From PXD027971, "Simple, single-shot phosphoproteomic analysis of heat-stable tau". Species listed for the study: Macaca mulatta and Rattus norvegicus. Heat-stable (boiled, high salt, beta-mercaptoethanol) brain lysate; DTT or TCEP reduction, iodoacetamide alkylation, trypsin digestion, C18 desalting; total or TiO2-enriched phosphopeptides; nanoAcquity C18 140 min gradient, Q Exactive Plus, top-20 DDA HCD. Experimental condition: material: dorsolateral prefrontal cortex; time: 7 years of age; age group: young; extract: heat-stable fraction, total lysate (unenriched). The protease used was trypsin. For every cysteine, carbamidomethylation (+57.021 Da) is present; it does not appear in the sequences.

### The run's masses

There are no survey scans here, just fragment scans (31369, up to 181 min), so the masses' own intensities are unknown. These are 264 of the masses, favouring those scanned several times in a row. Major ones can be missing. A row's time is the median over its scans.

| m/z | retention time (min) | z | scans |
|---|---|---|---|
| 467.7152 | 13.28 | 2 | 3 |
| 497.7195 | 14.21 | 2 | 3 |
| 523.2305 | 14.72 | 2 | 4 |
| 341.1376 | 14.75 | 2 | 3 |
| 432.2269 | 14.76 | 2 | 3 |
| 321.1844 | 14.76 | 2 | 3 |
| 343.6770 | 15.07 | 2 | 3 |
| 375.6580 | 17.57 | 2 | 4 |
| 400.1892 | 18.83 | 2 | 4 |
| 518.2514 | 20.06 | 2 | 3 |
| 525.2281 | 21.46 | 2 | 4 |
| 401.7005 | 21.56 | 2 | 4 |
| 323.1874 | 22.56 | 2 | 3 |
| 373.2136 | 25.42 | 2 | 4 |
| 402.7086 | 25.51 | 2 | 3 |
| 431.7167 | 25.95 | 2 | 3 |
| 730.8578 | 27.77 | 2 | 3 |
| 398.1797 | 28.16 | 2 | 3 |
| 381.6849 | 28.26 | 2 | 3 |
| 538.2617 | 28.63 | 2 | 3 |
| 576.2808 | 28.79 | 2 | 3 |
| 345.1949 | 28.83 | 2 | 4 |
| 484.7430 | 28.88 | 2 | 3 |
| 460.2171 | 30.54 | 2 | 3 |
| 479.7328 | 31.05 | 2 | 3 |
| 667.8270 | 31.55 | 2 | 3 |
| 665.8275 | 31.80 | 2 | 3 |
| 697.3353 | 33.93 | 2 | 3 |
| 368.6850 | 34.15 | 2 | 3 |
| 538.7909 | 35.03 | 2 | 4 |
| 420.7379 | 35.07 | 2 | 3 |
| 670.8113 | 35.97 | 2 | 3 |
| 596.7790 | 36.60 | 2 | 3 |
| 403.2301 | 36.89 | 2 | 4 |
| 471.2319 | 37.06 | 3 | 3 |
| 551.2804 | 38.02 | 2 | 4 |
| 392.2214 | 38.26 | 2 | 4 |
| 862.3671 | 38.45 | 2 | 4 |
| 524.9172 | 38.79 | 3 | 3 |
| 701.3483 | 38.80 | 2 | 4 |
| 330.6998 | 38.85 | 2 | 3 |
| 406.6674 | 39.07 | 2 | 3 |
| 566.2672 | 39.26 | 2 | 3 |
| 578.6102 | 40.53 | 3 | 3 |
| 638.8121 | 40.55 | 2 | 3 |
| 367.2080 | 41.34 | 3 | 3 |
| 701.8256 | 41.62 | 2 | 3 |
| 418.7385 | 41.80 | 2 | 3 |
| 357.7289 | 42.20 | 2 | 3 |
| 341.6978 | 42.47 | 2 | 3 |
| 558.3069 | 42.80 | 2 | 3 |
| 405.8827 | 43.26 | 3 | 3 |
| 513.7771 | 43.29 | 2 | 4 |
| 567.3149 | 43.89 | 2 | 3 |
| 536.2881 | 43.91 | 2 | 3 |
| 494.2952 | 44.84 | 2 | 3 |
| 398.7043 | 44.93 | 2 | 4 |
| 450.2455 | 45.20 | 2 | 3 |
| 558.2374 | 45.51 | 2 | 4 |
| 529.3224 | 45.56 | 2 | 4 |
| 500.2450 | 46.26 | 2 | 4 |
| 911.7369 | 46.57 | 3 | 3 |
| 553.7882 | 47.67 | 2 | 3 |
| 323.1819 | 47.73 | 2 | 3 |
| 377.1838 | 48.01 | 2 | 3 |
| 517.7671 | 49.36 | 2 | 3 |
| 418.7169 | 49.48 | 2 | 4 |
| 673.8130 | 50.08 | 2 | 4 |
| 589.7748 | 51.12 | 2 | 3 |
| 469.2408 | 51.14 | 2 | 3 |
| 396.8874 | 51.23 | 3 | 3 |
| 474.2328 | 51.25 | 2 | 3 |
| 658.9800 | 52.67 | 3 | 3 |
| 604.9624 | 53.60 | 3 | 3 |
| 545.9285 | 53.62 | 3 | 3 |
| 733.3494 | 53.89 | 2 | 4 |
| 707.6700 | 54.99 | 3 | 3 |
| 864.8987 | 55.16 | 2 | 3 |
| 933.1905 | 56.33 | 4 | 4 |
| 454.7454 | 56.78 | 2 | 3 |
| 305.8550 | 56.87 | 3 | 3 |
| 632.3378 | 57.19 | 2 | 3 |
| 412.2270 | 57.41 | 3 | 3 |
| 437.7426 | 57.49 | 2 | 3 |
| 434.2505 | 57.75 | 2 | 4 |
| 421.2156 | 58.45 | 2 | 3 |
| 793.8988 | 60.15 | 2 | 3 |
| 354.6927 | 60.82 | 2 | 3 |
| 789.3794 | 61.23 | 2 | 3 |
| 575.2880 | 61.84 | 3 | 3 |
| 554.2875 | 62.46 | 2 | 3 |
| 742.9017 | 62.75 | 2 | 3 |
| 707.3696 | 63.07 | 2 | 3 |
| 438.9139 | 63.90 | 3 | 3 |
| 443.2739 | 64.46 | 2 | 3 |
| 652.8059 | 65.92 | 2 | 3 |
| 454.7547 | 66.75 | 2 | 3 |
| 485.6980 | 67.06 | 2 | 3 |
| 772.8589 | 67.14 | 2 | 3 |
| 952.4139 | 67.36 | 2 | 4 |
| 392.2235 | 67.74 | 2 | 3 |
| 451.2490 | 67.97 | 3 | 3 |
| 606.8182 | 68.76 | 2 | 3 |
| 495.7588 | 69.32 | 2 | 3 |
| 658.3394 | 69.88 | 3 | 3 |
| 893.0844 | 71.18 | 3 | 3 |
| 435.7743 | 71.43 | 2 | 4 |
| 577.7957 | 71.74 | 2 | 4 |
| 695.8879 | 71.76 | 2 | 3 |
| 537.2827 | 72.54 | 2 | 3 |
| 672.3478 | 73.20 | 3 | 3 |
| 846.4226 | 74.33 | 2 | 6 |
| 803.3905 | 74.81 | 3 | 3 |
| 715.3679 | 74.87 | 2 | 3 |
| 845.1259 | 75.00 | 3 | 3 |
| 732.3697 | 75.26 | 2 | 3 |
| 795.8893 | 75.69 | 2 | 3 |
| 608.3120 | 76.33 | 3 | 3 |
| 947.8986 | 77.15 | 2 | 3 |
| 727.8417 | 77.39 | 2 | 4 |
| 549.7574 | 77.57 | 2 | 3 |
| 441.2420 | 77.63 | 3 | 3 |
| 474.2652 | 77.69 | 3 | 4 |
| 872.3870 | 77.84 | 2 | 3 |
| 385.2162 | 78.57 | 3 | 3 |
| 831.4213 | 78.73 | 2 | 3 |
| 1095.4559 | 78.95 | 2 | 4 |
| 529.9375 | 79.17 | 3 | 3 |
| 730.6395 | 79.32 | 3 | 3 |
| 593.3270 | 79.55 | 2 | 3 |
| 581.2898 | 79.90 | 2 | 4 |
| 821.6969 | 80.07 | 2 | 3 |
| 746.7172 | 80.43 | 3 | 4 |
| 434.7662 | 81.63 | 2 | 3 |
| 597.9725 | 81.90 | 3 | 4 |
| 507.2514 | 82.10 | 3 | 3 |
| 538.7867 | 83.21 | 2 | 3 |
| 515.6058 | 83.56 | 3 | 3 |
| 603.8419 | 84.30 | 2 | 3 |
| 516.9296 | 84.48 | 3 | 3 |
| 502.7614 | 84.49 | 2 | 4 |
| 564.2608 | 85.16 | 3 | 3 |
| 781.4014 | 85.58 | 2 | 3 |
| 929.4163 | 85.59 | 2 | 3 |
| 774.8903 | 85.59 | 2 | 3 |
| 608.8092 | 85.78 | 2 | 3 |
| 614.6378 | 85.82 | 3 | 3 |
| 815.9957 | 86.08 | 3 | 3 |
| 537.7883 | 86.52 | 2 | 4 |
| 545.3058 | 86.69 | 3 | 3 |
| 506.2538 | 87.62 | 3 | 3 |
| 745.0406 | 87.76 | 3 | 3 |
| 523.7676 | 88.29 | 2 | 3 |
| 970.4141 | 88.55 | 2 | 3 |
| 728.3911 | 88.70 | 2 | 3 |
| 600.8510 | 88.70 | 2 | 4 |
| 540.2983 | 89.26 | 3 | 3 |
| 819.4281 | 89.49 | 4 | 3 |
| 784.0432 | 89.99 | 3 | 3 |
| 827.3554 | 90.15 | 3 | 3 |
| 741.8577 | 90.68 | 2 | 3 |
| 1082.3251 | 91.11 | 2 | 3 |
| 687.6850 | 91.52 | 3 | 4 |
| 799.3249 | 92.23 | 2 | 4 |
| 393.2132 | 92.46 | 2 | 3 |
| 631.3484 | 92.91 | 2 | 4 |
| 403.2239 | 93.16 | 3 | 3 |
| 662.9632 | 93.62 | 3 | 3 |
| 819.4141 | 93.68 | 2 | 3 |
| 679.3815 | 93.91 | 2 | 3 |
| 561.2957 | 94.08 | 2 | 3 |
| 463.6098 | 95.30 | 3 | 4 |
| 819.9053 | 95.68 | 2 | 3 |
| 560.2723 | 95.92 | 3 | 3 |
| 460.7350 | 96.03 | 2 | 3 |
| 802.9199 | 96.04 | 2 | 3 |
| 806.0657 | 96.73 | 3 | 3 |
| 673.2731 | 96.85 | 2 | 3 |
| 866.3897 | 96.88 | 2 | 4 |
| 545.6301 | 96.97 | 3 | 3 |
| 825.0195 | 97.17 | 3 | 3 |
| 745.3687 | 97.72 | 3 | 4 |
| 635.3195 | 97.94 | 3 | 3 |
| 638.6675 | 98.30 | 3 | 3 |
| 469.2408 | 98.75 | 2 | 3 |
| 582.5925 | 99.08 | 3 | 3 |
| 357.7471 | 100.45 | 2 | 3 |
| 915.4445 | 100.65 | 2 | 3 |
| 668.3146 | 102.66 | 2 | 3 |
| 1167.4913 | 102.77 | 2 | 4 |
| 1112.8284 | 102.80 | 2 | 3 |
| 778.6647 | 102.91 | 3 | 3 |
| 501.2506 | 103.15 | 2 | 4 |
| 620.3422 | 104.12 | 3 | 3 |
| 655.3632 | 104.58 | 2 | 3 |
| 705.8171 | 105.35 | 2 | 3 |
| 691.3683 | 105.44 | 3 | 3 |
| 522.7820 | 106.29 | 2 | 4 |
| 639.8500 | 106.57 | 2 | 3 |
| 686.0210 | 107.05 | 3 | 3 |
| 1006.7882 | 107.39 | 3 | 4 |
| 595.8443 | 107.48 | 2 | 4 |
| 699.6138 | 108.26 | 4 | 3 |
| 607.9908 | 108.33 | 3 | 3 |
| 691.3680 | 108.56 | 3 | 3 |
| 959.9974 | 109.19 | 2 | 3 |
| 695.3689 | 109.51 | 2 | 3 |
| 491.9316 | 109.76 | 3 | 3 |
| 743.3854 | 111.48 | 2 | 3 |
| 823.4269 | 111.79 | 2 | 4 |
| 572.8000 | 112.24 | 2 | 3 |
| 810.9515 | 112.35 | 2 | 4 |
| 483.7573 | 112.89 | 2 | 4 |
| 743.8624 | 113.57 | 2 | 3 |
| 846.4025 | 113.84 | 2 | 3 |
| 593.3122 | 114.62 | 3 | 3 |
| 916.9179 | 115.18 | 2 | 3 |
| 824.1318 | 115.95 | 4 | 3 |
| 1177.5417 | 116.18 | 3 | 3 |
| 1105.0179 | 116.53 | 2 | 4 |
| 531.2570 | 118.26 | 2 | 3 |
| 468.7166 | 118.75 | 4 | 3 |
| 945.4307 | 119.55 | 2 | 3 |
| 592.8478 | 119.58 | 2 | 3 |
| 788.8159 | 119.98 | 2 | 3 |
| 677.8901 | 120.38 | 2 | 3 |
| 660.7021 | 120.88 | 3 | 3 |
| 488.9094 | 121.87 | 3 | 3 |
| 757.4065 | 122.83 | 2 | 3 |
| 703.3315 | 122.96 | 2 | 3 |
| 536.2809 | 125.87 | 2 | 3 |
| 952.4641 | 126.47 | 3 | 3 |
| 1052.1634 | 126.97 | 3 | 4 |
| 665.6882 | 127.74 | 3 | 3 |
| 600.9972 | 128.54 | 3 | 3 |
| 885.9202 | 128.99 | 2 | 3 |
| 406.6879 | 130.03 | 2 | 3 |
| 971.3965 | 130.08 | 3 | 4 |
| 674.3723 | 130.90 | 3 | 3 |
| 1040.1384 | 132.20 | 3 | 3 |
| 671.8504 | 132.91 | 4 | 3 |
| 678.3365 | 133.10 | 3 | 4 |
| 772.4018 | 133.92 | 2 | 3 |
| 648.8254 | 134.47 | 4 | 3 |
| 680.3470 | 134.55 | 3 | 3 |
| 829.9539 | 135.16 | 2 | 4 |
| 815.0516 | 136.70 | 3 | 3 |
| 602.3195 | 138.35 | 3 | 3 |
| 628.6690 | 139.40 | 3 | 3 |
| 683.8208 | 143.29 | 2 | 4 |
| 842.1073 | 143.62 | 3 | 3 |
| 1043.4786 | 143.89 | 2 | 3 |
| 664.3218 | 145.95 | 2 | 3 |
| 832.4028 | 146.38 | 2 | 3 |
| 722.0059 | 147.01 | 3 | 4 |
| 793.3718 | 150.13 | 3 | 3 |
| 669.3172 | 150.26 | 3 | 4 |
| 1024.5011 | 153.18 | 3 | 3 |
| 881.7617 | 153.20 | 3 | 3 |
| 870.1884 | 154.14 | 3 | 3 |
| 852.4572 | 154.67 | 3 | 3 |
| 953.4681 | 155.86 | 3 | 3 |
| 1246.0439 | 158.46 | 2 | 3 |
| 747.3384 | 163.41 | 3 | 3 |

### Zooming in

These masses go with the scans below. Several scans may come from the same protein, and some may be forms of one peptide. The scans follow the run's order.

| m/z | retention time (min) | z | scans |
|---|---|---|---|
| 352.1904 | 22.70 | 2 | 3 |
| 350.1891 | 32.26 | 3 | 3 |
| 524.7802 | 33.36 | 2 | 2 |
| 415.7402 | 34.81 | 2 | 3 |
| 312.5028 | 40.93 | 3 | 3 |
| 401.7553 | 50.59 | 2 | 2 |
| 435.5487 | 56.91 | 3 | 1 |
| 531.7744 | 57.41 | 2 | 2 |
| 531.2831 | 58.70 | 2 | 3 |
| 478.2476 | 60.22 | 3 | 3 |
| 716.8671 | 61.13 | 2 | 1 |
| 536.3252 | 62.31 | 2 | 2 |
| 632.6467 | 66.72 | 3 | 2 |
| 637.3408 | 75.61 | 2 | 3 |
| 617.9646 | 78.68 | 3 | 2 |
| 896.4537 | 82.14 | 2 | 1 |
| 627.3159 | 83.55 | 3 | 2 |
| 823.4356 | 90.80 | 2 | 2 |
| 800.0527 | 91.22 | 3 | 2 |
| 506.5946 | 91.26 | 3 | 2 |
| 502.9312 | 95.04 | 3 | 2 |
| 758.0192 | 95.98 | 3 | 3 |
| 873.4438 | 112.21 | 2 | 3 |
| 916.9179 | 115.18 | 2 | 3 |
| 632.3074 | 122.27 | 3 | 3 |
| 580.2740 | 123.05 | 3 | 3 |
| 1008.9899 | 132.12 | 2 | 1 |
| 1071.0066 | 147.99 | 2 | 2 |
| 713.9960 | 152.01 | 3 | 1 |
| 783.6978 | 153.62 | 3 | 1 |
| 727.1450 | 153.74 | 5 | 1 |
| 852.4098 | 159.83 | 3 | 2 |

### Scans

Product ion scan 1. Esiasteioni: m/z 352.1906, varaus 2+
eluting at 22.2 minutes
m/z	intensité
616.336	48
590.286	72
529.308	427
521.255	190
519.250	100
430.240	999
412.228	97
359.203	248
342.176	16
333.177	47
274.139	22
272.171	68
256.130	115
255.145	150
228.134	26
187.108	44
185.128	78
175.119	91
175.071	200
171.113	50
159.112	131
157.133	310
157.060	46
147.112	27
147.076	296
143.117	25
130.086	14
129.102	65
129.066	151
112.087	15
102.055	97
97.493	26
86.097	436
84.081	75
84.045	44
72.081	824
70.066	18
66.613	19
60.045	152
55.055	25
Annotated peaks: 175.12 (y1), 272.17 (y2), 359.20 (y3), 430.24 (y4), 529.31 (y5), 616.34 (y6), 175.07 (b2), 274.14 (b3), 255.15 (y2-NH3), 342.18 (y3-NH3), 412.23 (y4-H2O), 157.06 (b2-H2O), 256.13 (b3-H2O), 60.05 (a1), 147.08 (a2), 143.12 (VA-CO internal), 159.11 (SV-CO internal), 171.11 (VA internal), 187.11 (SV internal), 70.07 (immonium P), 72.08 (immonium V), 112.09 (immonium R-NH3)
Ranked matches:
1. SSVASPR, 0.99
Source protein: Microtubule-associated protein (EGK_04746, G7N8T0)

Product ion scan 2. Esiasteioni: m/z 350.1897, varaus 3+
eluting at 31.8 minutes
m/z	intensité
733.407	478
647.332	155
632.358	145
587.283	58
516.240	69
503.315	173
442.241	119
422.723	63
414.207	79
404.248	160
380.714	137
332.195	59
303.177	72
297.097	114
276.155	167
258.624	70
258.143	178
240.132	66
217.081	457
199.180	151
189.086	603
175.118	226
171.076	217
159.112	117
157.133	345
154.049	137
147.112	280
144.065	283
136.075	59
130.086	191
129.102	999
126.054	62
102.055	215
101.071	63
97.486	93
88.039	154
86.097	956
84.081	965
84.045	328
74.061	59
Annotated peaks: 147.11 (y1), 74.06 (y1++), 276.16 (y2), 404.25 (y3), 503.32 (y4), 632.36 (y5), 733.41 (y6), 129.10 (y1-H2O), 130.09 (y1-NH3), 258.14 (y2-H2O), 422.72 (y7-H2O++), 159.11 (a2), 84.05 (immonium E-H2O), 84.08 (immonium K-NH3), 102.06 (immonium E)
Ranked matches:
1. VSETEVKEK, 0.99
Source protein: Microtubule-associated protein (EGK_04746, G7N8T0)

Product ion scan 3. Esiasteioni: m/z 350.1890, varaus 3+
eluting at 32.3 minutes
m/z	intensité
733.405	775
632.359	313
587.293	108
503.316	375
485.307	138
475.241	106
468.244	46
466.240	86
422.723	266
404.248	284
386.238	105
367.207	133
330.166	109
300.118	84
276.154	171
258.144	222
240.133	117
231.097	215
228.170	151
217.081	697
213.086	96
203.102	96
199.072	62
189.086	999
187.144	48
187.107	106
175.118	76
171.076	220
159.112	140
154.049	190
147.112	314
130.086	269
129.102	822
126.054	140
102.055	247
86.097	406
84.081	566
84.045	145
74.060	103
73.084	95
Same precursor as scan 2. The peaks in common include that scan's y1, y1++, y2, y3, y4, y5 and y6.
Annotated peaks: 147.11 (y1), 74.06 (y1++), 276.15 (y2), 404.25 (y3), 503.32 (y4), 632.36 (y5), 733.41 (y6), 367.21 (y6++), 475.24 (y8++), 187.11 (b2), 129.10 (y1-H2O), 130.09 (y1-NH3), 258.14 (y2-H2O), 386.24 (y3-H2O), 485.31 (y4-H2O), 422.72 (y7-H2O++), 466.24 (y8-H2O++), 159.11 (a2), 189.09 (SE-CO internal), 199.07 (SE-H2O internal), 203.10 (ET-CO internal), 213.09 (ET-H2O internal), 217.08 (SE internal), 228.17 (VK internal), 231.10 (ET internal), 330.17 (TEV internal), 84.05 (immonium E-H2O), 84.08 (immonium K-NH3), 102.06 (immonium E)
Ranked matches:
1. VSETEVKEK, 0.99
Source protein: Microtubule-associated protein (EGK_04746, G7N8T0)

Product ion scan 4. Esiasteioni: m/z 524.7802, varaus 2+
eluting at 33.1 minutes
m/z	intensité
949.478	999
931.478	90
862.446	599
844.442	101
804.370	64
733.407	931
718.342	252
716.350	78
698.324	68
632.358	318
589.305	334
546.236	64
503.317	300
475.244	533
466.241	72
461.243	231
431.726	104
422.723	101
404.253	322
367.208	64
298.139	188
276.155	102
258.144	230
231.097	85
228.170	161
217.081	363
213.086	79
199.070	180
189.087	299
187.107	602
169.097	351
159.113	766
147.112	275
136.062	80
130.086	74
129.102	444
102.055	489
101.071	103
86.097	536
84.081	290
Same neutral mass as scan 3, at another charge. Shared peaks include scan 3's y1, y2, y3, y4, y5, y6, y6++ and y8++.
Annotated peaks: 147.11 (y1), 276.16 (y2), 404.25 (y3), 503.32 (y4), 632.36 (y5), 733.41 (y6), 367.21 (y6++), 862.45 (y7), 431.73 (y7++), 949.48 (y8), 475.24 (y8++), 187.11 (b2), 546.24 (b5), 129.10 (y1-H2O), 130.09 (y1-NH3), 258.14 (y2-H2O), 844.44 (y7-H2O), 422.72 (y7-H2O++), 931.48 (y8-H2O), 466.24 (y8-H2O++), 169.10 (b2-H2O), 298.14 (b3-H2O), 159.11 (a2), 189.09 (SE-CO internal), 199.07 (SE-H2O internal), 213.09 (ET-H2O internal), 217.08 (SE internal), 228.17 (VK internal), 231.10 (ET internal), 84.08 (immonium K-NH3), 102.06 (immonium E)
Ranked matches:
1. VSETEVKEK, 0.99
Source protein: Microtubule-associated protein (EGK_04746, G7N8T0)

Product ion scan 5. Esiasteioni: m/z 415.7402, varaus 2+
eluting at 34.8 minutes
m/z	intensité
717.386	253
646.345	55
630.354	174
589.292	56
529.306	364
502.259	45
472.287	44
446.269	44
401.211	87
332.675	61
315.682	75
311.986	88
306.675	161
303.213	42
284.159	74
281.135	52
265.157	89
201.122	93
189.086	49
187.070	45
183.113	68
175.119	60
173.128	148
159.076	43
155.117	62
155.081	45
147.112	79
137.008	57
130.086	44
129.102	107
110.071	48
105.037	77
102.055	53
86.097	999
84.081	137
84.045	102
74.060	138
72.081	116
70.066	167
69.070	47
Annotated peaks: 147.11 (y1), 303.21 (y2), 529.31 (y4), 265.16 (y4++), 630.35 (y5), 315.68 (y5++), 717.39 (y6), 201.12 (b2), 129.10 (y1-H2O), 130.09 (y1-NH3), 306.68 (y5-H2O++), 183.11 (b2-H2O), 284.16 (b3-H2O), 173.13 (a2), 189.09 (ST internal), 70.07 (immonium P), 74.06 (immonium T), 84.05 (immonium E-H2O), 84.08 (immonium K-NH3), 86.10 (immonium L/I), 102.06 (immonium E)
Ranked matches:
1. ISTPERK, 0.98
Source protein: Microtubule-associated protein (EGK_04746, G7N8T0)

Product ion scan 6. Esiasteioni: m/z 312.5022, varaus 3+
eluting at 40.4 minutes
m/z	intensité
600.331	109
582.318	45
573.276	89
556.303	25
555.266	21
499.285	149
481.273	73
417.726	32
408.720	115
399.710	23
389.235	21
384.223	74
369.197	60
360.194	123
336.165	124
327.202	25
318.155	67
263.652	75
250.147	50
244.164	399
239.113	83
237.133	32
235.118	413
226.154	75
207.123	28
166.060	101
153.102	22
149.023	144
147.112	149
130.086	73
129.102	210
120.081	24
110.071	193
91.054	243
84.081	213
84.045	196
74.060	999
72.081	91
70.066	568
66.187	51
Annotated peaks: 147.11 (y1), 74.06 (y1++), 244.16 (y2), 499.29 (y5), 250.15 (y5++), 600.33 (y6), 369.20 (y7++), 417.73 (y8++), 336.17 (b3), 129.10 (y1-H2O), 130.09 (y1-NH3), 226.15 (y2-H2O), 327.20 (y3-H2O), 384.22 (y4-H2O), 481.27 (y5-H2O), 582.32 (y6-H2O), 360.19 (y7-H2O++), 408.72 (y8-H2O++), 318.16 (b3-H2O), 573.28 (b6-H2O), 207.12 (PH-CO internal), 235.12 (PH internal), 239.11 (HT internal), 70.07 (immonium P), 84.08 (immonium K-NH3), 110.07 (immonium H)
Ranked matches:
1. TPHTPGTPK, 0.99
Source protein: Microtubule-associated protein (EGK_04746, G7N8T0)

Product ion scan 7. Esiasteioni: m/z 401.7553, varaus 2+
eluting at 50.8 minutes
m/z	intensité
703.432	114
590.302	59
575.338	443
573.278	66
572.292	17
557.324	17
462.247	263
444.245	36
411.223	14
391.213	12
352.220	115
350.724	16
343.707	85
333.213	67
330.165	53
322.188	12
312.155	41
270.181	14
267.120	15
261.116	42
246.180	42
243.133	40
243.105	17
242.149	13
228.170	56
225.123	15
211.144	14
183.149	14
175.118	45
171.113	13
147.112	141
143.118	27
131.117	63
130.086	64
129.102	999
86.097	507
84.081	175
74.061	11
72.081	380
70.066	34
Annotated peaks: 147.11 (y1), 246.18 (y2), 333.21 (y3), 575.34 (y5), 703.43 (y6), 352.22 (y6++), 228.17 (b2), 557.32 (b5), 129.10 (y1-H2O), 130.09 (y1-NH3), 444.25 (y4-H2O), 343.71 (y6-NH3++), 211.14 (b2-NH3), 225.12 (IE-H2O internal), 243.13 (IE internal), 312.16 (IES-H2O internal), 330.17 (IES internal), 72.08 (immonium V), 84.08 (immonium K-NH3), 86.10 (immonium L/I)
Ranked matches:
1. VKIESVK, 0.99
Source protein: Microtubule-associated protein (EGK_04746, G7N8T0)

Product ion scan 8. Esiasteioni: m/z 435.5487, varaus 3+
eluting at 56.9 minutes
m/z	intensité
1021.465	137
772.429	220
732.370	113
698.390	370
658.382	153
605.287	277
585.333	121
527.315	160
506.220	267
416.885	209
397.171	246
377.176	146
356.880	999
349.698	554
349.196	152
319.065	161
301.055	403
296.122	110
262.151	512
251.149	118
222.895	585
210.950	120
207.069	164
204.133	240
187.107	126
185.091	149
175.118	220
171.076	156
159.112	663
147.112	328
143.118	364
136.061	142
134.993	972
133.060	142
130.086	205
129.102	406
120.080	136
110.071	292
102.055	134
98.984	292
Annotated peaks: 175.12 (y1), 262.15 (y2), 377.18 (y3), 506.22 (y4), 605.29 (y5), 1021.47 (y9), 187.11 (b2), 159.11 (a2), 102.06 (immonium E)
Ranked matches:
1. SVPSETVVEDSR, 0.99
Source protein: Microtubule-associated protein (EGK_04746, G7N8T0)

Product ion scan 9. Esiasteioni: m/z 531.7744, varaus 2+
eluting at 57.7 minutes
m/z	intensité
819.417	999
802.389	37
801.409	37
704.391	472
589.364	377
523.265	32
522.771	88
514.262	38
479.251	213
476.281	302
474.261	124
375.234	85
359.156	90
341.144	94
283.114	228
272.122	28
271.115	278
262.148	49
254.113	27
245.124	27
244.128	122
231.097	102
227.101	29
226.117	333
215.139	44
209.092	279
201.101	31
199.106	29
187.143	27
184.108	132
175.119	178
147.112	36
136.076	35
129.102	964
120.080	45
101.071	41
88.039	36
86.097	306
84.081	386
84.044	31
Annotated peaks: 175.12 (y1), 262.15 (y2), 375.23 (y3), 476.28 (y4), 589.36 (y5), 704.39 (y6), 819.42 (y7), 474.26 (y8++), 244.13 (b2), 359.16 (b3), 245.12 (y2-NH3), 802.39 (y7-NH3), 226.12 (b2-H2O), 227.10 (b2-NH3), 341.14 (b3-H2O), 88.04 (a1), 522.77 (precursor-H2O++), 523.27 (precursor-NH3++), 187.14 (LT-CO internal), 215.14 (LT internal), 84.08 (immonium K-NH3), 86.10 (immonium L/I)
Ranked matches:
1. N(deam)KDDLTLSR, 0.99
Source protein: Microtubule-associated protein (EGK_04746, G7N8T0)

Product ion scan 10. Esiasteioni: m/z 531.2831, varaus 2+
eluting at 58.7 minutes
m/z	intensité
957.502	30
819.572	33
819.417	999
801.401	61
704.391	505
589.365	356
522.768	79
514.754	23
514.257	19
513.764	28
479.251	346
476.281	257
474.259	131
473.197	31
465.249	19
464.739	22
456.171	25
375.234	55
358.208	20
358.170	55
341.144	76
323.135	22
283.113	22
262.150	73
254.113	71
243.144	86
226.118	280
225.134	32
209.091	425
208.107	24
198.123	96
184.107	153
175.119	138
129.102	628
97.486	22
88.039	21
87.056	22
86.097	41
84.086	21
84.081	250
Compared with scan 9, the neutral mass is about 0.98 Da lighter. The peaks in common include scan 9's y1, y2, y3, y4, y5, y6, y7 and y8++. Moved by the same mass: that scan's b2 to 243.14, b3 to 358.17.
Annotated peaks: 175.12 (y1), 262.15 (y2), 375.23 (y3), 476.28 (y4), 589.37 (y5), 704.39 (y6), 819.42 (y7), 474.26 (y8++), 243.14 (b2), 358.17 (b3), 473.20 (b4), 358.21 (y3-NH3), 801.40 (y7-H2O), 465.25 (y8-H2O++), 225.13 (b2-H2O), 226.12 (b2-NH3), 341.14 (b3-NH3), 456.17 (b4-NH3), 87.06 (a1), 522.77 (precursor-NH3++), 84.08 (immonium K-NH3), 86.10 (immonium L/I), 88.04 (immonium D)
Ranked matches:
1. NKDDLTLSR, 0.99
Source protein: Microtubule-associated protein (EGK_04746, G7N8T0)

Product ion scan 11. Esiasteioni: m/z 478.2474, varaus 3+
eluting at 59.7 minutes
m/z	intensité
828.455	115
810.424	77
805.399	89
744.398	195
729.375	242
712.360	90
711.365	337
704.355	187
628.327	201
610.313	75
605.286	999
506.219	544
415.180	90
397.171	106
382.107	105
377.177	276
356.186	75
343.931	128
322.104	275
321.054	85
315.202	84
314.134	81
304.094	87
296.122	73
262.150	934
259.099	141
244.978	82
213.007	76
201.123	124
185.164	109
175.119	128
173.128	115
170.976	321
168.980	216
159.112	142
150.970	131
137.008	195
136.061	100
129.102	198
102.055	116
Relative to scan 8, the neutral mass is about 128.10 Da heavier. Shared peaks include that scan's y1, y2, y3, y4 and y5. Moved by the same mass: scan 8's b2 to 315.20 (b3 here).
Annotated peaks: 175.12 (y1), 262.15 (y2), 377.18 (y3), 506.22 (y4), 605.29 (y5), 704.36 (y6), 805.40 (y7), 315.20 (b3), 628.33 (b6), 729.38 (b7), 610.31 (b6-H2O), 711.37 (b7-H2O), 356.19 (b7-H2O++), 173.13 (TV-CO internal), 201.12 (TV internal), 296.12 (PSE-H2O internal), 314.13 (PSE internal), 415.18 (PSET internal), 102.06 (immonium E)
Ranked matches:
1. KSVPSETVVEDSR, 0.99
Source protein: Microtubule-associated protein (EGK_04746, G7N8T0)

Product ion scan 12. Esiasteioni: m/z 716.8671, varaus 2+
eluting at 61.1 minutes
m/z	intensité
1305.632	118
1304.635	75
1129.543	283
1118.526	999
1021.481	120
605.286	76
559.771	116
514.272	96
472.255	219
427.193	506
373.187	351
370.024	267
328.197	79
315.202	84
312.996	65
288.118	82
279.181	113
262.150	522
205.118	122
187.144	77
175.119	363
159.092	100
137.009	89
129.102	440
The same neutral mass as scan 11, in a different charge state. Shared peaks include that scan's b3, y1, y2 and y5.
Annotated peaks: 175.12 (y1), 262.15 (y2), 605.29 (y5), 1021.48 (y9), 1118.53 (y10), 559.77 (y10++), 1304.64 (y12), 315.20 (b3), 1305.63 (y12 isotope)
Ranked matches:
1. KSVPSETVVEDSR, 0.99
Source protein: Microtubule-associated protein (EGK_04746, G7N8T0)

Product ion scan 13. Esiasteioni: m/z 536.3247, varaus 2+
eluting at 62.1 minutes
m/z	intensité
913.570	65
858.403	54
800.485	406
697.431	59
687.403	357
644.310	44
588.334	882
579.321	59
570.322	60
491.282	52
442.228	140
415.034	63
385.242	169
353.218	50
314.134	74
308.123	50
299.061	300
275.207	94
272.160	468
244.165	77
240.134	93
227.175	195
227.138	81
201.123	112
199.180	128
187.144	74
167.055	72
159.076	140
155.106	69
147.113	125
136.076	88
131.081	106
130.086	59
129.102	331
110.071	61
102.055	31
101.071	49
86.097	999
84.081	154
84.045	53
Annotated peaks: 147.11 (y1), 275.21 (y2), 491.28 (y4), 588.33 (y5), 687.40 (y6), 800.49 (y7), 913.57 (y8), 159.08 (b2), 272.16 (b3), 385.24 (b4), 129.10 (y1-H2O), 130.09 (y1-NH3), 570.32 (y5-H2O), 131.08 (a2), 244.17 (a3), 199.18 (IL-CO internal), 227.18 (IL internal), 314.13 (PSE internal), 442.23 (PSEK internal), 84.05 (immonium E-H2O), 84.08 (immonium K-NH3), 86.10 (immonium L/I), 102.06 (immonium E)
Ranked matches:
1. SAILVPSEKK, 0.99
Source protein: Microtubule-associated protein (EGK_04746, G7N8T0)

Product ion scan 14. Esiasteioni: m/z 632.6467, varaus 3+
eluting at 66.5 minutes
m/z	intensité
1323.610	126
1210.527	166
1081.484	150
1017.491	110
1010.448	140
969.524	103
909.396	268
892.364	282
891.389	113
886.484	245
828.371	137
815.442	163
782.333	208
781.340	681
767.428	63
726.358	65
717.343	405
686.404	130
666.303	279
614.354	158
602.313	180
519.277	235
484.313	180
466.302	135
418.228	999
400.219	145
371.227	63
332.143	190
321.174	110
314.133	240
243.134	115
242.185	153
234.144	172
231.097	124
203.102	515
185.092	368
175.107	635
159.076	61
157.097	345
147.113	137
Annotated peaks: 147.11 (y1), 234.14 (y2), 321.17 (y3), 418.23 (y4), 519.28 (y5), 666.30 (y6), 781.34 (y7), 909.40 (y8), 1010.45 (y9), 1081.48 (y10), 1210.53 (y11), 1323.61 (y12), 726.36 (y13++), 203.10 (b2), 332.14 (b3), 686.40 (b6), 815.44 (b7), 886.48 (b8), 400.22 (y4-H2O), 602.31 (y6-CH4SO), 891.39 (y8-H2O), 892.36 (y8-NH3), 717.34 (y13-H2O++), 185.09 (b2-H2O), 314.13 (b3-H2O), 969.52 (b9-H2O), 175.11 (a2), 231.10 (TE internal), 242.19 (LK internal), 243.13 (EL internal), 371.23 (ELK internal), 484.31 (ELKL internal)
Ranked matches:
1. TTELKLEATQDM(ox)TPSSK, 0.99
Source protein: Microtubule-associated protein (EGK_04746, G7N8T0)

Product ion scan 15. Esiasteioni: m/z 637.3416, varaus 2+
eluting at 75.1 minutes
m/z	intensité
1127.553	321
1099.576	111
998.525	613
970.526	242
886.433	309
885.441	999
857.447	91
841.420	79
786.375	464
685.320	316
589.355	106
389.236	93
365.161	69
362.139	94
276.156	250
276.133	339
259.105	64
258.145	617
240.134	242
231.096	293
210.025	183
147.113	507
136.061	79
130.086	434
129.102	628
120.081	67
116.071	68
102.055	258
Annotated peaks: 147.11 (y1), 276.16 (y2), 389.24 (y3), 589.36 (y5), 685.32 (b6), 786.38 (b7), 885.44 (b8), 998.53 (b9), 1127.55 (b10), 129.10 (y1-H2O), 130.09 (y1-NH3), 258.15 (y2-H2O), 857.45 (a8), 970.53 (a9), 1099.58 (a10), 102.06 (immonium E)
Ranked matches:
1. ANDRLDTVIEK, 0.99
Source protein: Microtubule-associated protein (EGK_04746, G7N8T0)

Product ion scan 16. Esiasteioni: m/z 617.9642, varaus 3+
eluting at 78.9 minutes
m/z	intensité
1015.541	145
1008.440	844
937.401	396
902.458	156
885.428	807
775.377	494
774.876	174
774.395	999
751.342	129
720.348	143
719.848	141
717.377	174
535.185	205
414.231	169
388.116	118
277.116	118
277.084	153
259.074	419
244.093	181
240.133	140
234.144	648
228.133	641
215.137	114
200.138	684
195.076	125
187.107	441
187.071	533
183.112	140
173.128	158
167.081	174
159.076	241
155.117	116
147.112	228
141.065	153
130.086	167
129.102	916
Annotated peaks: 147.11 (y1), 234.14 (y2), 717.38 (y6), 774.40 (y7), 902.46 (y8), 1015.54 (y9), 719.85 (y12++), 187.07 (b2), 129.10 (y1-H2O), 130.09 (y1-NH3), 885.43 (y8-NH3), 774.88 (y13-H2O++), 159.08 (a2), 200.14 (VQ-CO internal), 228.13 (VQ internal), 259.07 (M(ox)E-H2O internal), 277.08 (M(ox)E internal), 277.12 (EF internal), 720.35 (y12++ isotope)
Ranked matches:
1. ADVQM(ox)EFIQGPKEESK, 0.99
Source protein: Microtubule-associated protein (EGK_04746, G7N8T0)

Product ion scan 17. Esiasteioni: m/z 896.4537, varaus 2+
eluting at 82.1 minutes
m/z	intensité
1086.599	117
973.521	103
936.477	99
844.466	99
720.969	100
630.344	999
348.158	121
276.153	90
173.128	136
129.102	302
Annotated peaks: 276.15 (y2), 630.34 (y5), 844.47 (y7), 973.52 (y8), 1086.60 (y9), 348.16 (b3), 129.10 (y1-H2O), 173.13 (a2)
Ranked matches:
1. SIM(ox)TEQLETIPKEEK, 0.90
Source protein: Microtubule-associated protein (EGK_04746, G7N8T0)

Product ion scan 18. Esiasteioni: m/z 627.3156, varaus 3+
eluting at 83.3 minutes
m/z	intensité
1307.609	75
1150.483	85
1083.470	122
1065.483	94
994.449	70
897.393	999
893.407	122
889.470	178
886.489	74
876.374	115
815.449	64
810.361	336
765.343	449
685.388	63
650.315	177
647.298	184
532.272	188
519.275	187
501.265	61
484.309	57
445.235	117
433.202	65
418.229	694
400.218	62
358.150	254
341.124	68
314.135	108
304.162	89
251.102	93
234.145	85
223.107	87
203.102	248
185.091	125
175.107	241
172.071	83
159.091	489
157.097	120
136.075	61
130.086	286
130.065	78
Against scan 14, this peptide measures about 15.99 Da lighter. Recurring here: scan 14's b2, b7, b8, y2, y4 and y5. Moved by the same mass: scan 14's y6 to 650.32, y7 to 765.34, y8 to 893.41, y9 to 994.45, y10 to 1065.48.
Annotated peaks: 234.15 (y2), 418.23 (y4), 519.28 (y5), 650.32 (y6), 765.34 (y7), 893.41 (y8), 994.45 (y9), 1065.48 (y10), 1307.61 (y12), 203.10 (b2), 815.45 (b7), 886.49 (b8), 130.09 (y1-NH3), 400.22 (y4-H2O), 501.27 (y5-H2O), 876.37 (y8-NH3), 185.09 (b2-H2O), 314.14 (b3-H2O), 175.11 (a2), 484.31 (ELKL internal)
Ranked matches:
1. TTELKLEATQDMTPSSK, 0.99
Source protein: Microtubule-associated protein (EGK_04746, G7N8T0)

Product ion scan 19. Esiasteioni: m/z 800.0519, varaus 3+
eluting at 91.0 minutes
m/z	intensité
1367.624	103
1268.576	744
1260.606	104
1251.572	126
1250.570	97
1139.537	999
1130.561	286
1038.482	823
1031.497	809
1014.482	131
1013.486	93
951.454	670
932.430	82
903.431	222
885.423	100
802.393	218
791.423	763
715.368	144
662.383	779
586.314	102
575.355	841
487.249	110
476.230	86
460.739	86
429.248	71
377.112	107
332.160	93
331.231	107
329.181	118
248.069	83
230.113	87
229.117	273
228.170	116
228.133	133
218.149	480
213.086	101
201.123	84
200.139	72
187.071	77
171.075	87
Annotated peaks: 218.15 (y2), 331.23 (y3), 575.36 (y5), 662.38 (y6), 791.42 (y7), 951.45 (y8), 476.23 (y8++), 1038.48 (y9), 1139.54 (y10), 1268.58 (y11), 1367.62 (y12), 228.17 (b2), 586.31 (b6), 715.37 (b7), 802.39 (b8), 903.43 (b9), 1031.50 (b10), 1130.56 (b11), 200.14 (y2-H2O), 201.12 (y2-NH3), 1250.57 (y11-H2O), 885.42 (b9-H2O), 1013.49 (b10-H2O), 1014.48 (b10-NH3), 187.07 (GE internal), 228.13 (QV internal), 229.12 (VE internal), 230.11 (TQ internal), 248.07 (SC internal), 329.18 (TQV internal), 332.16 (SPF internal), 377.11 (SCE internal), 429.25 (PFLA internal), 1251.57 (y11-H2O isotope)
Ranked matches:
1. VKATGEESTQVETSCESPFLAK, 0.99
Source protein: Microtubule-associated protein (EGK_04746, G7N8T0)

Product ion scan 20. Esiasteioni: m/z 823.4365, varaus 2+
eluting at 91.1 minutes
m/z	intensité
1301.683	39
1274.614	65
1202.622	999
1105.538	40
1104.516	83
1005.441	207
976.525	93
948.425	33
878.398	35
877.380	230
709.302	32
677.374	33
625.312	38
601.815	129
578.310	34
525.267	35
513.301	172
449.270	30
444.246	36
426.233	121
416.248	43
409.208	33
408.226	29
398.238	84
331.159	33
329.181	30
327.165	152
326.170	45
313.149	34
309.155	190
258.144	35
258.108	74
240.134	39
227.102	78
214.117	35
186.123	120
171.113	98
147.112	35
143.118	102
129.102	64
Annotated peaks: 147.11 (y1), 449.27 (y4), 578.31 (y5), 677.37 (y6), 976.53 (y9), 1202.62 (y11), 601.82 (y11++), 1301.68 (y12), 171.11 (b2), 258.14 (b3), 444.25 (b5), 129.10 (y1-H2O), 240.13 (b3-H2O), 327.17 (b4-H2O), 426.23 (b5-H2O), 143.12 (a2), 416.25 (a5), 227.10 (PE internal), 326.17 (VPE internal)
Ranked matches:
1. GLSSVPEVAEVESSKK, 0.99
Source protein: Microtubule-associated protein (EGK_04746, G7N8T0)
Probably mixed in: NVGTGLVGAPACGDVMK/2 at m/z 823.40, with 214.12 (b2), 709.30 (y6), 948.43 (y9), 1005.44 (y10), 1104.52 (y11), 1274.61 (y13)

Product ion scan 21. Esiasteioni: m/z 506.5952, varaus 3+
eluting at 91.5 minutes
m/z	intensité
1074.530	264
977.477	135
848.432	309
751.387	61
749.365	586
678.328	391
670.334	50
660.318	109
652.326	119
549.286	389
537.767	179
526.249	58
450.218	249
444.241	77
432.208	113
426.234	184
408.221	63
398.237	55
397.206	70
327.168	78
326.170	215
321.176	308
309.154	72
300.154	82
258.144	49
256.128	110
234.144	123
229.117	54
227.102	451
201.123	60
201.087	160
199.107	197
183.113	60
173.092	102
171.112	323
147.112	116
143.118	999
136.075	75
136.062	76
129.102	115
Against scan 20, the neutral mass is about 128.09 Da lighter. The peaks in common include scan 20's b2, b3, b5 and y1. Shifted by that mass: that scan's y4 to 321.18 (y3 here), y5 to 450.22 (y4 here), y6 to 549.29 (y5 here), y9 to 848.43 (y8 here), y11 to 1074.53 (y10 here).
Annotated peaks: 147.11 (y1), 234.14 (y2), 321.18 (y3), 450.22 (y4), 549.29 (y5), 678.33 (y6), 749.37 (y7), 848.43 (y8), 977.48 (y9), 1074.53 (y10), 537.77 (y10++), 171.11 (b2), 258.14 (b3), 444.24 (b5), 670.33 (b7), 129.10 (y1-H2O), 432.21 (y4-H2O), 660.32 (y6-H2O), 327.17 (b4-H2O), 426.23 (b5-H2O), 652.33 (b7-H2O), 143.12 (a2), 173.09 (AE-CO internal), 183.11 (LS-H2O internal), 199.11 (PE-CO internal), 201.09 (AE internal), 201.12 (LS internal), 227.10 (PE internal), 229.12 (EV internal), 300.15 (EVA internal), 326.17 (VPE internal), 397.21 (PEVA internal), 526.25 (PEVAE internal)
Ranked matches:
1. GLSSVPEVAEVESSK, 0.99
Source protein: Microtubule-associated protein (EGK_04746, G7N8T0)

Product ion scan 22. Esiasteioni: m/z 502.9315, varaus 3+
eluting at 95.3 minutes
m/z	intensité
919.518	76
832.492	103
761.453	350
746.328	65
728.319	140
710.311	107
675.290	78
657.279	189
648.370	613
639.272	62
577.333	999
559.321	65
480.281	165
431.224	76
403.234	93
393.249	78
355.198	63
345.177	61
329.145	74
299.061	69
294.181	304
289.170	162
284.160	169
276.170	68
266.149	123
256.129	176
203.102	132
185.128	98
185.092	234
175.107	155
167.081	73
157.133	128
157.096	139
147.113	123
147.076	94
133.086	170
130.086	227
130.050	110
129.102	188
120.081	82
Annotated peaks: 147.11 (y1), 294.18 (y2), 393.25 (y3), 480.28 (y4), 577.33 (y5), 289.17 (y5++), 648.37 (y6), 761.45 (y7), 832.49 (y8), 919.52 (y9), 203.10 (b2), 345.18 (b4), 675.29 (b8), 746.33 (b9), 129.10 (y1-H2O), 130.09 (y1-NH3), 276.17 (y2-H2O), 559.32 (y5-H2O), 185.09 (b2-H2O), 256.13 (b3-H2O), 657.28 (b8-H2O), 728.32 (b9-H2O), 175.11 (a2), 157.13 (AL-CO internal), 185.13 (AL internal), 266.15 (PSV-H2O internal), 284.16 (PSV internal), 355.20 (APSV internal), 120.08 (immonium F)
Ranked matches:
1. TTAAGGESALAPSVFK, 0.99
Source protein: Microtubule-associated protein (EGK_04746, G7N8T0)

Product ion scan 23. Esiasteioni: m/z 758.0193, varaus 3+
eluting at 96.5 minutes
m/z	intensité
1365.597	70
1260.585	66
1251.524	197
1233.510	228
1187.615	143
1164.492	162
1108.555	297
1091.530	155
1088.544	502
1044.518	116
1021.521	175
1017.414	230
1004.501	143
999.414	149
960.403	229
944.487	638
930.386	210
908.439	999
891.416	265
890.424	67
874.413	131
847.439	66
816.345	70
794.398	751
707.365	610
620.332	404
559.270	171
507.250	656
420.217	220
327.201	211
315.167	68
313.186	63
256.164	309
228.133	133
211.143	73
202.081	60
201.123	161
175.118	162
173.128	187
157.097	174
Annotated peaks: 175.12 (y1), 420.22 (y4), 507.25 (y5), 620.33 (y6), 707.37 (y7), 794.40 (y8), 908.44 (y9), 1021.52 (y10), 1108.56 (y11), 157.10 (b2), 816.35 (b8), 930.39 (b9), 1017.41 (b10), 1164.49 (b11), 1251.52 (b12), 890.42 (y9-H2O), 891.42 (y9-NH3), 1004.50 (y10-NH3), 1091.53 (y11-NH3), 999.41 (b10-H2O), 1233.51 (b12-H2O), 173.13 (SL-CO internal), 201.12 (SL internal), 202.08 (NS internal), 228.13 (LN internal), 315.17 (SLN internal)
Ranked matches:
1. GVSGDRDENSFSLNSSLSSSAR, 0.99
Source protein: Microtubule-associated protein (EGK_04746, G7N8T0)

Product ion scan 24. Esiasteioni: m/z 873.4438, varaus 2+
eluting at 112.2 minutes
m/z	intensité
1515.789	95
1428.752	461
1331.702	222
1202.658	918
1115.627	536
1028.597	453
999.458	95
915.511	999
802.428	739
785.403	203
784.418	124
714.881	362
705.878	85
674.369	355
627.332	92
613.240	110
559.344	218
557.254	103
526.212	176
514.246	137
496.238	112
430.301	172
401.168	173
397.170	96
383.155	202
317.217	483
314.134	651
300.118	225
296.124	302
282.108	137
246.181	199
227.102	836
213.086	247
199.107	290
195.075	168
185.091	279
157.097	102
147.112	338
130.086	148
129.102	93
Annotated peaks: 147.11 (y1), 246.18 (y2), 317.22 (y3), 430.30 (y4), 559.34 (y5), 674.37 (y6), 802.43 (y7), 915.51 (y8), 1028.60 (y9), 1115.63 (y10), 1202.66 (y11), 1331.70 (y12), 1428.75 (y13), 714.88 (y13++), 1515.79 (y14), 129.10 (y1-H2O), 130.09 (y1-NH3), 784.42 (y7-H2O), 785.40 (y7-NH3), 705.88 (y13-H2O++), 213.09 (b2-H2O), 300.12 (b3-H2O), 397.17 (b4-H2O), 526.21 (b5-H2O), 613.24 (b6-H2O), 157.10 (SP-CO internal), 185.09 (SP internal), 199.11 (PE-CO internal), 227.10 (PE internal), 296.12 (SPE-H2O internal), 314.13 (SPE internal), 401.17 (SPES internal), 514.25 (PESSL internal), 627.33 (PESSLI internal)
Ranked matches:
1. ETSPESSLIQDEIAVK, 0.99
Source protein: Microtubule-associated protein (EGK_04746, G7N8T0)

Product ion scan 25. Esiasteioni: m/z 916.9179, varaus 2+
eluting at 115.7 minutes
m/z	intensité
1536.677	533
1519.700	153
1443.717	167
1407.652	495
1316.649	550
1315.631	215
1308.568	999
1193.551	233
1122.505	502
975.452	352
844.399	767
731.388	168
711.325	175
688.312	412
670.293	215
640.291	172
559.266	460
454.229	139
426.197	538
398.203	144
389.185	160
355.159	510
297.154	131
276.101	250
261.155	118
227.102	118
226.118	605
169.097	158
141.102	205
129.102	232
Annotated peaks: 559.27 (y5), 688.31 (y6), 844.40 (y8), 975.45 (y9), 1122.51 (y10), 1193.55 (y11), 1308.57 (y12), 1407.65 (y13), 1536.68 (y14), 169.10 (b2), 297.15 (b3), 426.20 (b4), 640.29 (b6), 711.33 (b7), 129.10 (y1-H2O), 670.29 (y6-H2O), 141.10 (a2), 398.20 (a4), 226.12 (PQ internal), 355.16 (PQE internal), 454.23 (PQEV internal)
Ranked matches:
1. APQEVDAFMGVESGHMK, 0.99
Source protein: Microtubule-associated protein (EGK_04746, G7N8T0)

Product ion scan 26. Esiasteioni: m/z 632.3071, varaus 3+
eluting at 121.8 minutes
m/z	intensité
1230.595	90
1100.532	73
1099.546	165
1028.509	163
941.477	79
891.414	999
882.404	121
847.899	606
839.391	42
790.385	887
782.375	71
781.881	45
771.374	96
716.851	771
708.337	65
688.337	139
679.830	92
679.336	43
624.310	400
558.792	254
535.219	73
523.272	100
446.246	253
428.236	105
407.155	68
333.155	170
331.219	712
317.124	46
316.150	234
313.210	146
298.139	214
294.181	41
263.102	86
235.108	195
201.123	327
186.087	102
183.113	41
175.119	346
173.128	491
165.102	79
Annotated peaks: 175.12 (y1), 331.22 (y2), 446.25 (y3), 523.27 (y9++), 558.79 (y10++), 624.31 (y11++), 688.34 (y12++), 716.85 (y13++), 790.39 (y14++), 847.90 (y15++), 891.41 (y16++), 201.12 (b2), 316.15 (b3), 313.21 (y2-H2O), 428.24 (y3-H2O), 771.37 (y6-NH3), 941.48 (y8-NH3), 1028.51 (y9-NH3), 1099.55 (y10-NH3), 1230.60 (y11-NH3), 679.34 (y12-H2O++), 679.83 (y12-NH3++), 708.34 (y13-NH3++), 839.39 (y15-NH3++), 882.40 (y16-H2O++), 183.11 (b2-H2O), 298.14 (b3-H2O), 173.13 (a2), 186.09 (GQ internal), 235.11 (DF-CO internal), 263.10 (DF internal), 333.16 (FGQ internal), 407.16 (SDFG internal)
Ranked matches:
1. ISDFGQMASGLNIDDRR, 0.99
Source protein: Microtubule-associated protein (EGK_04746, G7N8T0)

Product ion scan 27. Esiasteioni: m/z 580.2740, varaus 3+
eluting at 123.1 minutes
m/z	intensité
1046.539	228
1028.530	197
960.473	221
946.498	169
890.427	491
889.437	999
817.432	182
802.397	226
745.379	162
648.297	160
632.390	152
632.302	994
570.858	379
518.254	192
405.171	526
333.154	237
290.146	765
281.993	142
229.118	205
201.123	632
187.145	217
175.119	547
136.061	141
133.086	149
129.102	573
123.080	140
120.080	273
Compared with scan 26, this peptide measures about 156.10 Da lighter. The peaks in common include scan 26's b2 and y1. Shifted by that mass: scan 26's y3 to 290.15 (y2 here).
Annotated peaks: 175.12 (y1), 290.15 (y2), 405.17 (y3), 518.25 (y4), 632.30 (y5), 745.38 (y6), 802.40 (y7), 889.44 (y8), 960.47 (y9), 201.12 (b2), 648.30 (b6), 229.12 (ID internal), 333.15 (FGQ internal), 120.08 (immonium F)
Ranked matches:
1. ISDFGQMASGLNIDDR, 0.99
Source protein: Microtubule-associated protein (EGK_04746, G7N8T0)

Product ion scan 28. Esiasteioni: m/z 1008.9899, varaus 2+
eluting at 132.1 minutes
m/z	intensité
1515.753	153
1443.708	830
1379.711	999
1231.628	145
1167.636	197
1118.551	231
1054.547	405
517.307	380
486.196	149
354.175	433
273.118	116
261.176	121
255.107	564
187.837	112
Annotated peaks: 517.31 (y5), 1118.55 (y10), 1231.63 (y11), 1443.71 (y13), 273.12 (b3), 1054.55 (y10-CH4SO), 1167.64 (y11-CH4SO), 1379.71 (y13-CH4SO), 255.11 (b3-H2O), 354.18 (b4-H2O), 486.20 (b5-NH3)
Ranked matches:
1. NGTVMAPDLPEM(ox)LDLAGTR, 0.90
Source protein: Microtubule-associated protein (EGK_04746, G7N8T0)

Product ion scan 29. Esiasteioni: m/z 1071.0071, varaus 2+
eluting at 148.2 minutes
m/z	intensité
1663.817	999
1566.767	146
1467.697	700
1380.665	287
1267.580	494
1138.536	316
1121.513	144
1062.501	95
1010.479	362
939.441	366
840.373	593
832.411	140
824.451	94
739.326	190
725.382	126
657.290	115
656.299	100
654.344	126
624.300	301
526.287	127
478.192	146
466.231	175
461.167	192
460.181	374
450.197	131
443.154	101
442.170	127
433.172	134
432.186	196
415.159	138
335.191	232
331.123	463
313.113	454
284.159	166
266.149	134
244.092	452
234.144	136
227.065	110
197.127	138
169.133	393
Annotated peaks: 234.14 (y2), 335.19 (y3), 466.23 (y4), 624.30 (y6), 739.33 (y7), 840.37 (y8), 939.44 (y9), 1010.48 (y10), 1138.54 (y11), 1267.58 (y12), 1380.67 (y13), 1467.70 (y14), 1566.77 (y15), 1663.82 (y16), 832.41 (y16++), 244.09 (b2), 331.12 (b3), 478.19 (b4), 1121.51 (y11-NH3), 227.07 (b2-NH3), 313.11 (b3-H2O), 460.18 (b4-H2O), 461.17 (b4-NH3), 656.30 (b6-H2O), 657.29 (b6-NH3), 450.20 (a4), 169.13 (PV-CO internal), 197.13 (PV internal), 266.15 (PVS-H2O internal), 284.16 (PVS internal), 526.29 (PVSLE internal), 654.34 (PVSLEQ internal)
Ranked matches:
1. QDSFPVSLEQAVTDSAMTSK, 0.99
Source protein: Microtubule-associated protein (EGK_04746, G7N8T0)

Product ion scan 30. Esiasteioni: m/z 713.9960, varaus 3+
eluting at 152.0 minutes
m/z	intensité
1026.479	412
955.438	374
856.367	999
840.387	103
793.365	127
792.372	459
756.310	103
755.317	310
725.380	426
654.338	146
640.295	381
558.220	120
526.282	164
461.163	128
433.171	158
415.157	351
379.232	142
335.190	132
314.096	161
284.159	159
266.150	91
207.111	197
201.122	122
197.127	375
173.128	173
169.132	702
Annotated peaks: 335.19 (y3), 640.30 (y6), 755.32 (y7), 856.37 (y8), 955.44 (y9), 1026.48 (y10), 314.10 (b3), 461.16 (b4), 558.22 (b5), 792.37 (y8-CH4SO), 840.39 (b8-NH3), 433.17 (a4), 169.13 (PV-CO internal), 173.13 (SL-CO internal), 197.13 (PV internal), 201.12 (SL internal), 266.15 (PVS-H2O internal), 284.16 (PVS internal), 526.28 (PVSLE internal), 654.34 (PVSLEQ internal)
Ranked matches:
1. (pyro)-QDSFPVSLEQAVTDSAM(ox)TSK, 0.90
Source protein: Microtubule-associated protein (EGK_04746, G7N8T0)

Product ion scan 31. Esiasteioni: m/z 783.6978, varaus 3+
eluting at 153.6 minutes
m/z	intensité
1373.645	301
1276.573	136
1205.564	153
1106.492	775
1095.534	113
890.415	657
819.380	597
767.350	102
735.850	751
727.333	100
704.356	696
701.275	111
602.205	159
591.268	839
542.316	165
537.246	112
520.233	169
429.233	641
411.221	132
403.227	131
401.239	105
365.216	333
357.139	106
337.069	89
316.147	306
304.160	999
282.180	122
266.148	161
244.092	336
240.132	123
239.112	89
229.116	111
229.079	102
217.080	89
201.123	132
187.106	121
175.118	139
Annotated peaks: 175.12 (y1), 304.16 (y2), 520.23 (y4), 591.27 (y5), 704.36 (y6), 819.38 (y7), 890.42 (y8), 1106.49 (y10), 1205.56 (y11), 1373.65 (y13), 735.85 (y14++), 727.33 (y14-NH3++), 282.18 (b3-H3PO4), 411.22 (b4-H3PO4), 187.11 (VS internal), 201.12 (VE-CO internal), 217.08 (SE internal), 229.12 (VE internal), 266.15 (PPA internal), 316.15 (VSE internal), 365.22 (PPAV internal)
Ranked matches:
1. LS(ph)VEIPCPPAVSEADLATDER, 0.98
Source protein: Microtubule-associated protein (EGK_04746, G7N8T0)

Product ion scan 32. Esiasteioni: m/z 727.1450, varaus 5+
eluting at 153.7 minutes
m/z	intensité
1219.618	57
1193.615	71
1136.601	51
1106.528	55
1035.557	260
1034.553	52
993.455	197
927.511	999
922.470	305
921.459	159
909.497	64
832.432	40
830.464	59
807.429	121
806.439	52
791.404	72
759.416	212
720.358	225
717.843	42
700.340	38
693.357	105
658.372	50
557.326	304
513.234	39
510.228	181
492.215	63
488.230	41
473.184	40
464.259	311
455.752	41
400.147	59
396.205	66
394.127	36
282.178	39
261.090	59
Annotated peaks: 557.33 (y5), 658.37 (y6), 759.42 (y7), 830.46 (y8), 927.51 (y9), 464.26 (y9++), 510.23 (b5), 720.36 (b7), 791.40 (b8), 396.21 (b8++), 993.46 (b10), 1106.53 (b11), 1219.62 (b12), 909.50 (y9-H2O), 455.75 (y9-NH3++), 492.22 (b5-H2O), 488.23 (b10-H2O++), 282.18 (PLA internal)
Ranked matches:
1. GHDLSPLASDILTNTSGSMDEGDDYLPATTPALEK, 0.90
Source protein: Microtubule-associated protein (EGK_04746, G7N8T0)

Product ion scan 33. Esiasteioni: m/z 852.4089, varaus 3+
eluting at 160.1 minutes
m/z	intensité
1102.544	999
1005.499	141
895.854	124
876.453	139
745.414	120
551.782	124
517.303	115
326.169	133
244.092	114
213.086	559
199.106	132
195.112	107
Annotated peaks: 517.30 (y5), 745.41 (y7), 876.45 (y8), 1005.50 (y9), 1102.54 (y10), 551.78 (y10++), 213.09 (PD internal), 326.17 (PDL internal)
Ranked matches:
1. DFYKN(deam)GTVMAPDLPEMLDLAGTR, 0.60
Source protein: Microtubule-associated protein (EGK_04746, G7N8T0), if the peptide is right

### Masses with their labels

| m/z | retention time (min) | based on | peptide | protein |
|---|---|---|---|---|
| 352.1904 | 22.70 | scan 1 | SSVASPR | Microtubule-associated protein (G7N8T0) |
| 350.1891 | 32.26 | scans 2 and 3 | VSETEVKEK | Microtubule-associated protein (G7N8T0) |
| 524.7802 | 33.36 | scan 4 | VSETEVKEK | Microtubule-associated protein (G7N8T0) |
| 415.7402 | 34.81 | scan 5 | ISTPERK | Microtubule-associated protein (G7N8T0) |
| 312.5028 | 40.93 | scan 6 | TPHTPGTPK | Microtubule-associated protein (G7N8T0) |
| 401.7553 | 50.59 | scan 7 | VKIESVK | Microtubule-associated protein (G7N8T0) |
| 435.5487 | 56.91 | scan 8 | SVPSETVVEDSR | Microtubule-associated protein (G7N8T0) |
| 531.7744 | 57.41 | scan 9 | N(deam)KDDLTLSR | Microtubule-associated protein (G7N8T0) |
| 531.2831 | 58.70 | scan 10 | NKDDLTLSR | Microtubule-associated protein (G7N8T0) |
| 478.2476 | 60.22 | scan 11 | KSVPSETVVEDSR | Microtubule-associated protein (G7N8T0) |
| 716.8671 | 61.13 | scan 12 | KSVPSETVVEDSR | Microtubule-associated protein (G7N8T0) |
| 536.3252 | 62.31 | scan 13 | SAILVPSEKK | Microtubule-associated protein (G7N8T0) |
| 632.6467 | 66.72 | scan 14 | TTELKLEATQDM(ox)TPSSK | Microtubule-associated protein (G7N8T0) |
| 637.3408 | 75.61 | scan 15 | ANDRLDTVIEK | Microtubule-associated protein (G7N8T0) |
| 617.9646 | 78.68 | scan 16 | ADVQM(ox)EFIQGPKEESK | Microtubule-associated protein (G7N8T0) |
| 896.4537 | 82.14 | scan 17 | SIM(ox)TEQLETIPKEEK | Microtubule-associated protein (G7N8T0) |
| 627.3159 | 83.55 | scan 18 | TTELKLEATQDMTPSSK | Microtubule-associated protein (G7N8T0) |
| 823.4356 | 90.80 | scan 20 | GLSSVPEVAEVESSKK | Microtubule-associated protein (G7N8T0) |
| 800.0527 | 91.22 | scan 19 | VKATGEESTQVETSCESPFLAK | Microtubule-associated protein (G7N8T0) |
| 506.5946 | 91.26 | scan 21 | GLSSVPEVAEVESSK | Microtubule-associated protein (G7N8T0) |
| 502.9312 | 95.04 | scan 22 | TTAAGGESALAPSVFK | Microtubule-associated protein (G7N8T0) |
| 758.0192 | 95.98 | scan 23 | GVSGDRDENSFSLNSSLSSSAR | Microtubule-associated protein (G7N8T0) |
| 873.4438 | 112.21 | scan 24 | ETSPESSLIQDEIAVK | Microtubule-associated protein (G7N8T0) |
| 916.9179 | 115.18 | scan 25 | APQEVDAFMGVESGHMK | Microtubule-associated protein (G7N8T0) |
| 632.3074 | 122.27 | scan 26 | ISDFGQMASGLNIDDRR | Microtubule-associated protein (G7N8T0) |
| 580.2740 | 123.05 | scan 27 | ISDFGQMASGLNIDDR | Microtubule-associated protein (G7N8T0) |
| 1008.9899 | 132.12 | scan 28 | NGTVMAPDLPEM(ox)LDLAGTR | Microtubule-associated protein (G7N8T0) |
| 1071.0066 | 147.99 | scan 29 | QDSFPVSLEQAVTDSAMTSK | Microtubule-associated protein (G7N8T0) |
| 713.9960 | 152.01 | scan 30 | (pyro)-QDSFPVSLEQAVTDSAM(ox)TSK | Microtubule-associated protein (G7N8T0) |
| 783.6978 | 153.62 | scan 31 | LS(ph)VEIPCPPAVSEADLATDER | Microtubule-associated protein (G7N8T0) |
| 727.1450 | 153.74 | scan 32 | GHDLSPLASDILTNTSGSMDEGDDYLPATTPALEK | Microtubule-associated protein (G7N8T0) |
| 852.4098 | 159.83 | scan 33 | DFYKN(deam)GTVMAPDLPEMLDLAGTR (uncertain) | Microtubule-associated protein (G7N8T0), if the peptide is right |

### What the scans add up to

- Scans 1, 2, 3, 4, 5, 6, 7, 8, 9, 10, 11, 12, 13, 14, 15, 16, 17, 18, 19, 20, 21, 22, 23, 24, 25, 26, 27, 28, 29, 30, 31 and 32: 26 peptides of Microtubule-associated protein (EGK_04746, G7N8T0). These scans cover residues 496-515, 677-685, 721-755, 772-793, 798-816, 832-844, 956-966, 1018-1033, 1050-1100, 1105-1113, 1153-1205, 1398-1412, 1438-1444, 1506-1521, 1553-1574, 1625-1643, 1723-1729 and 1786-1792 of its 1827 residues. Scan 33 may belong here too.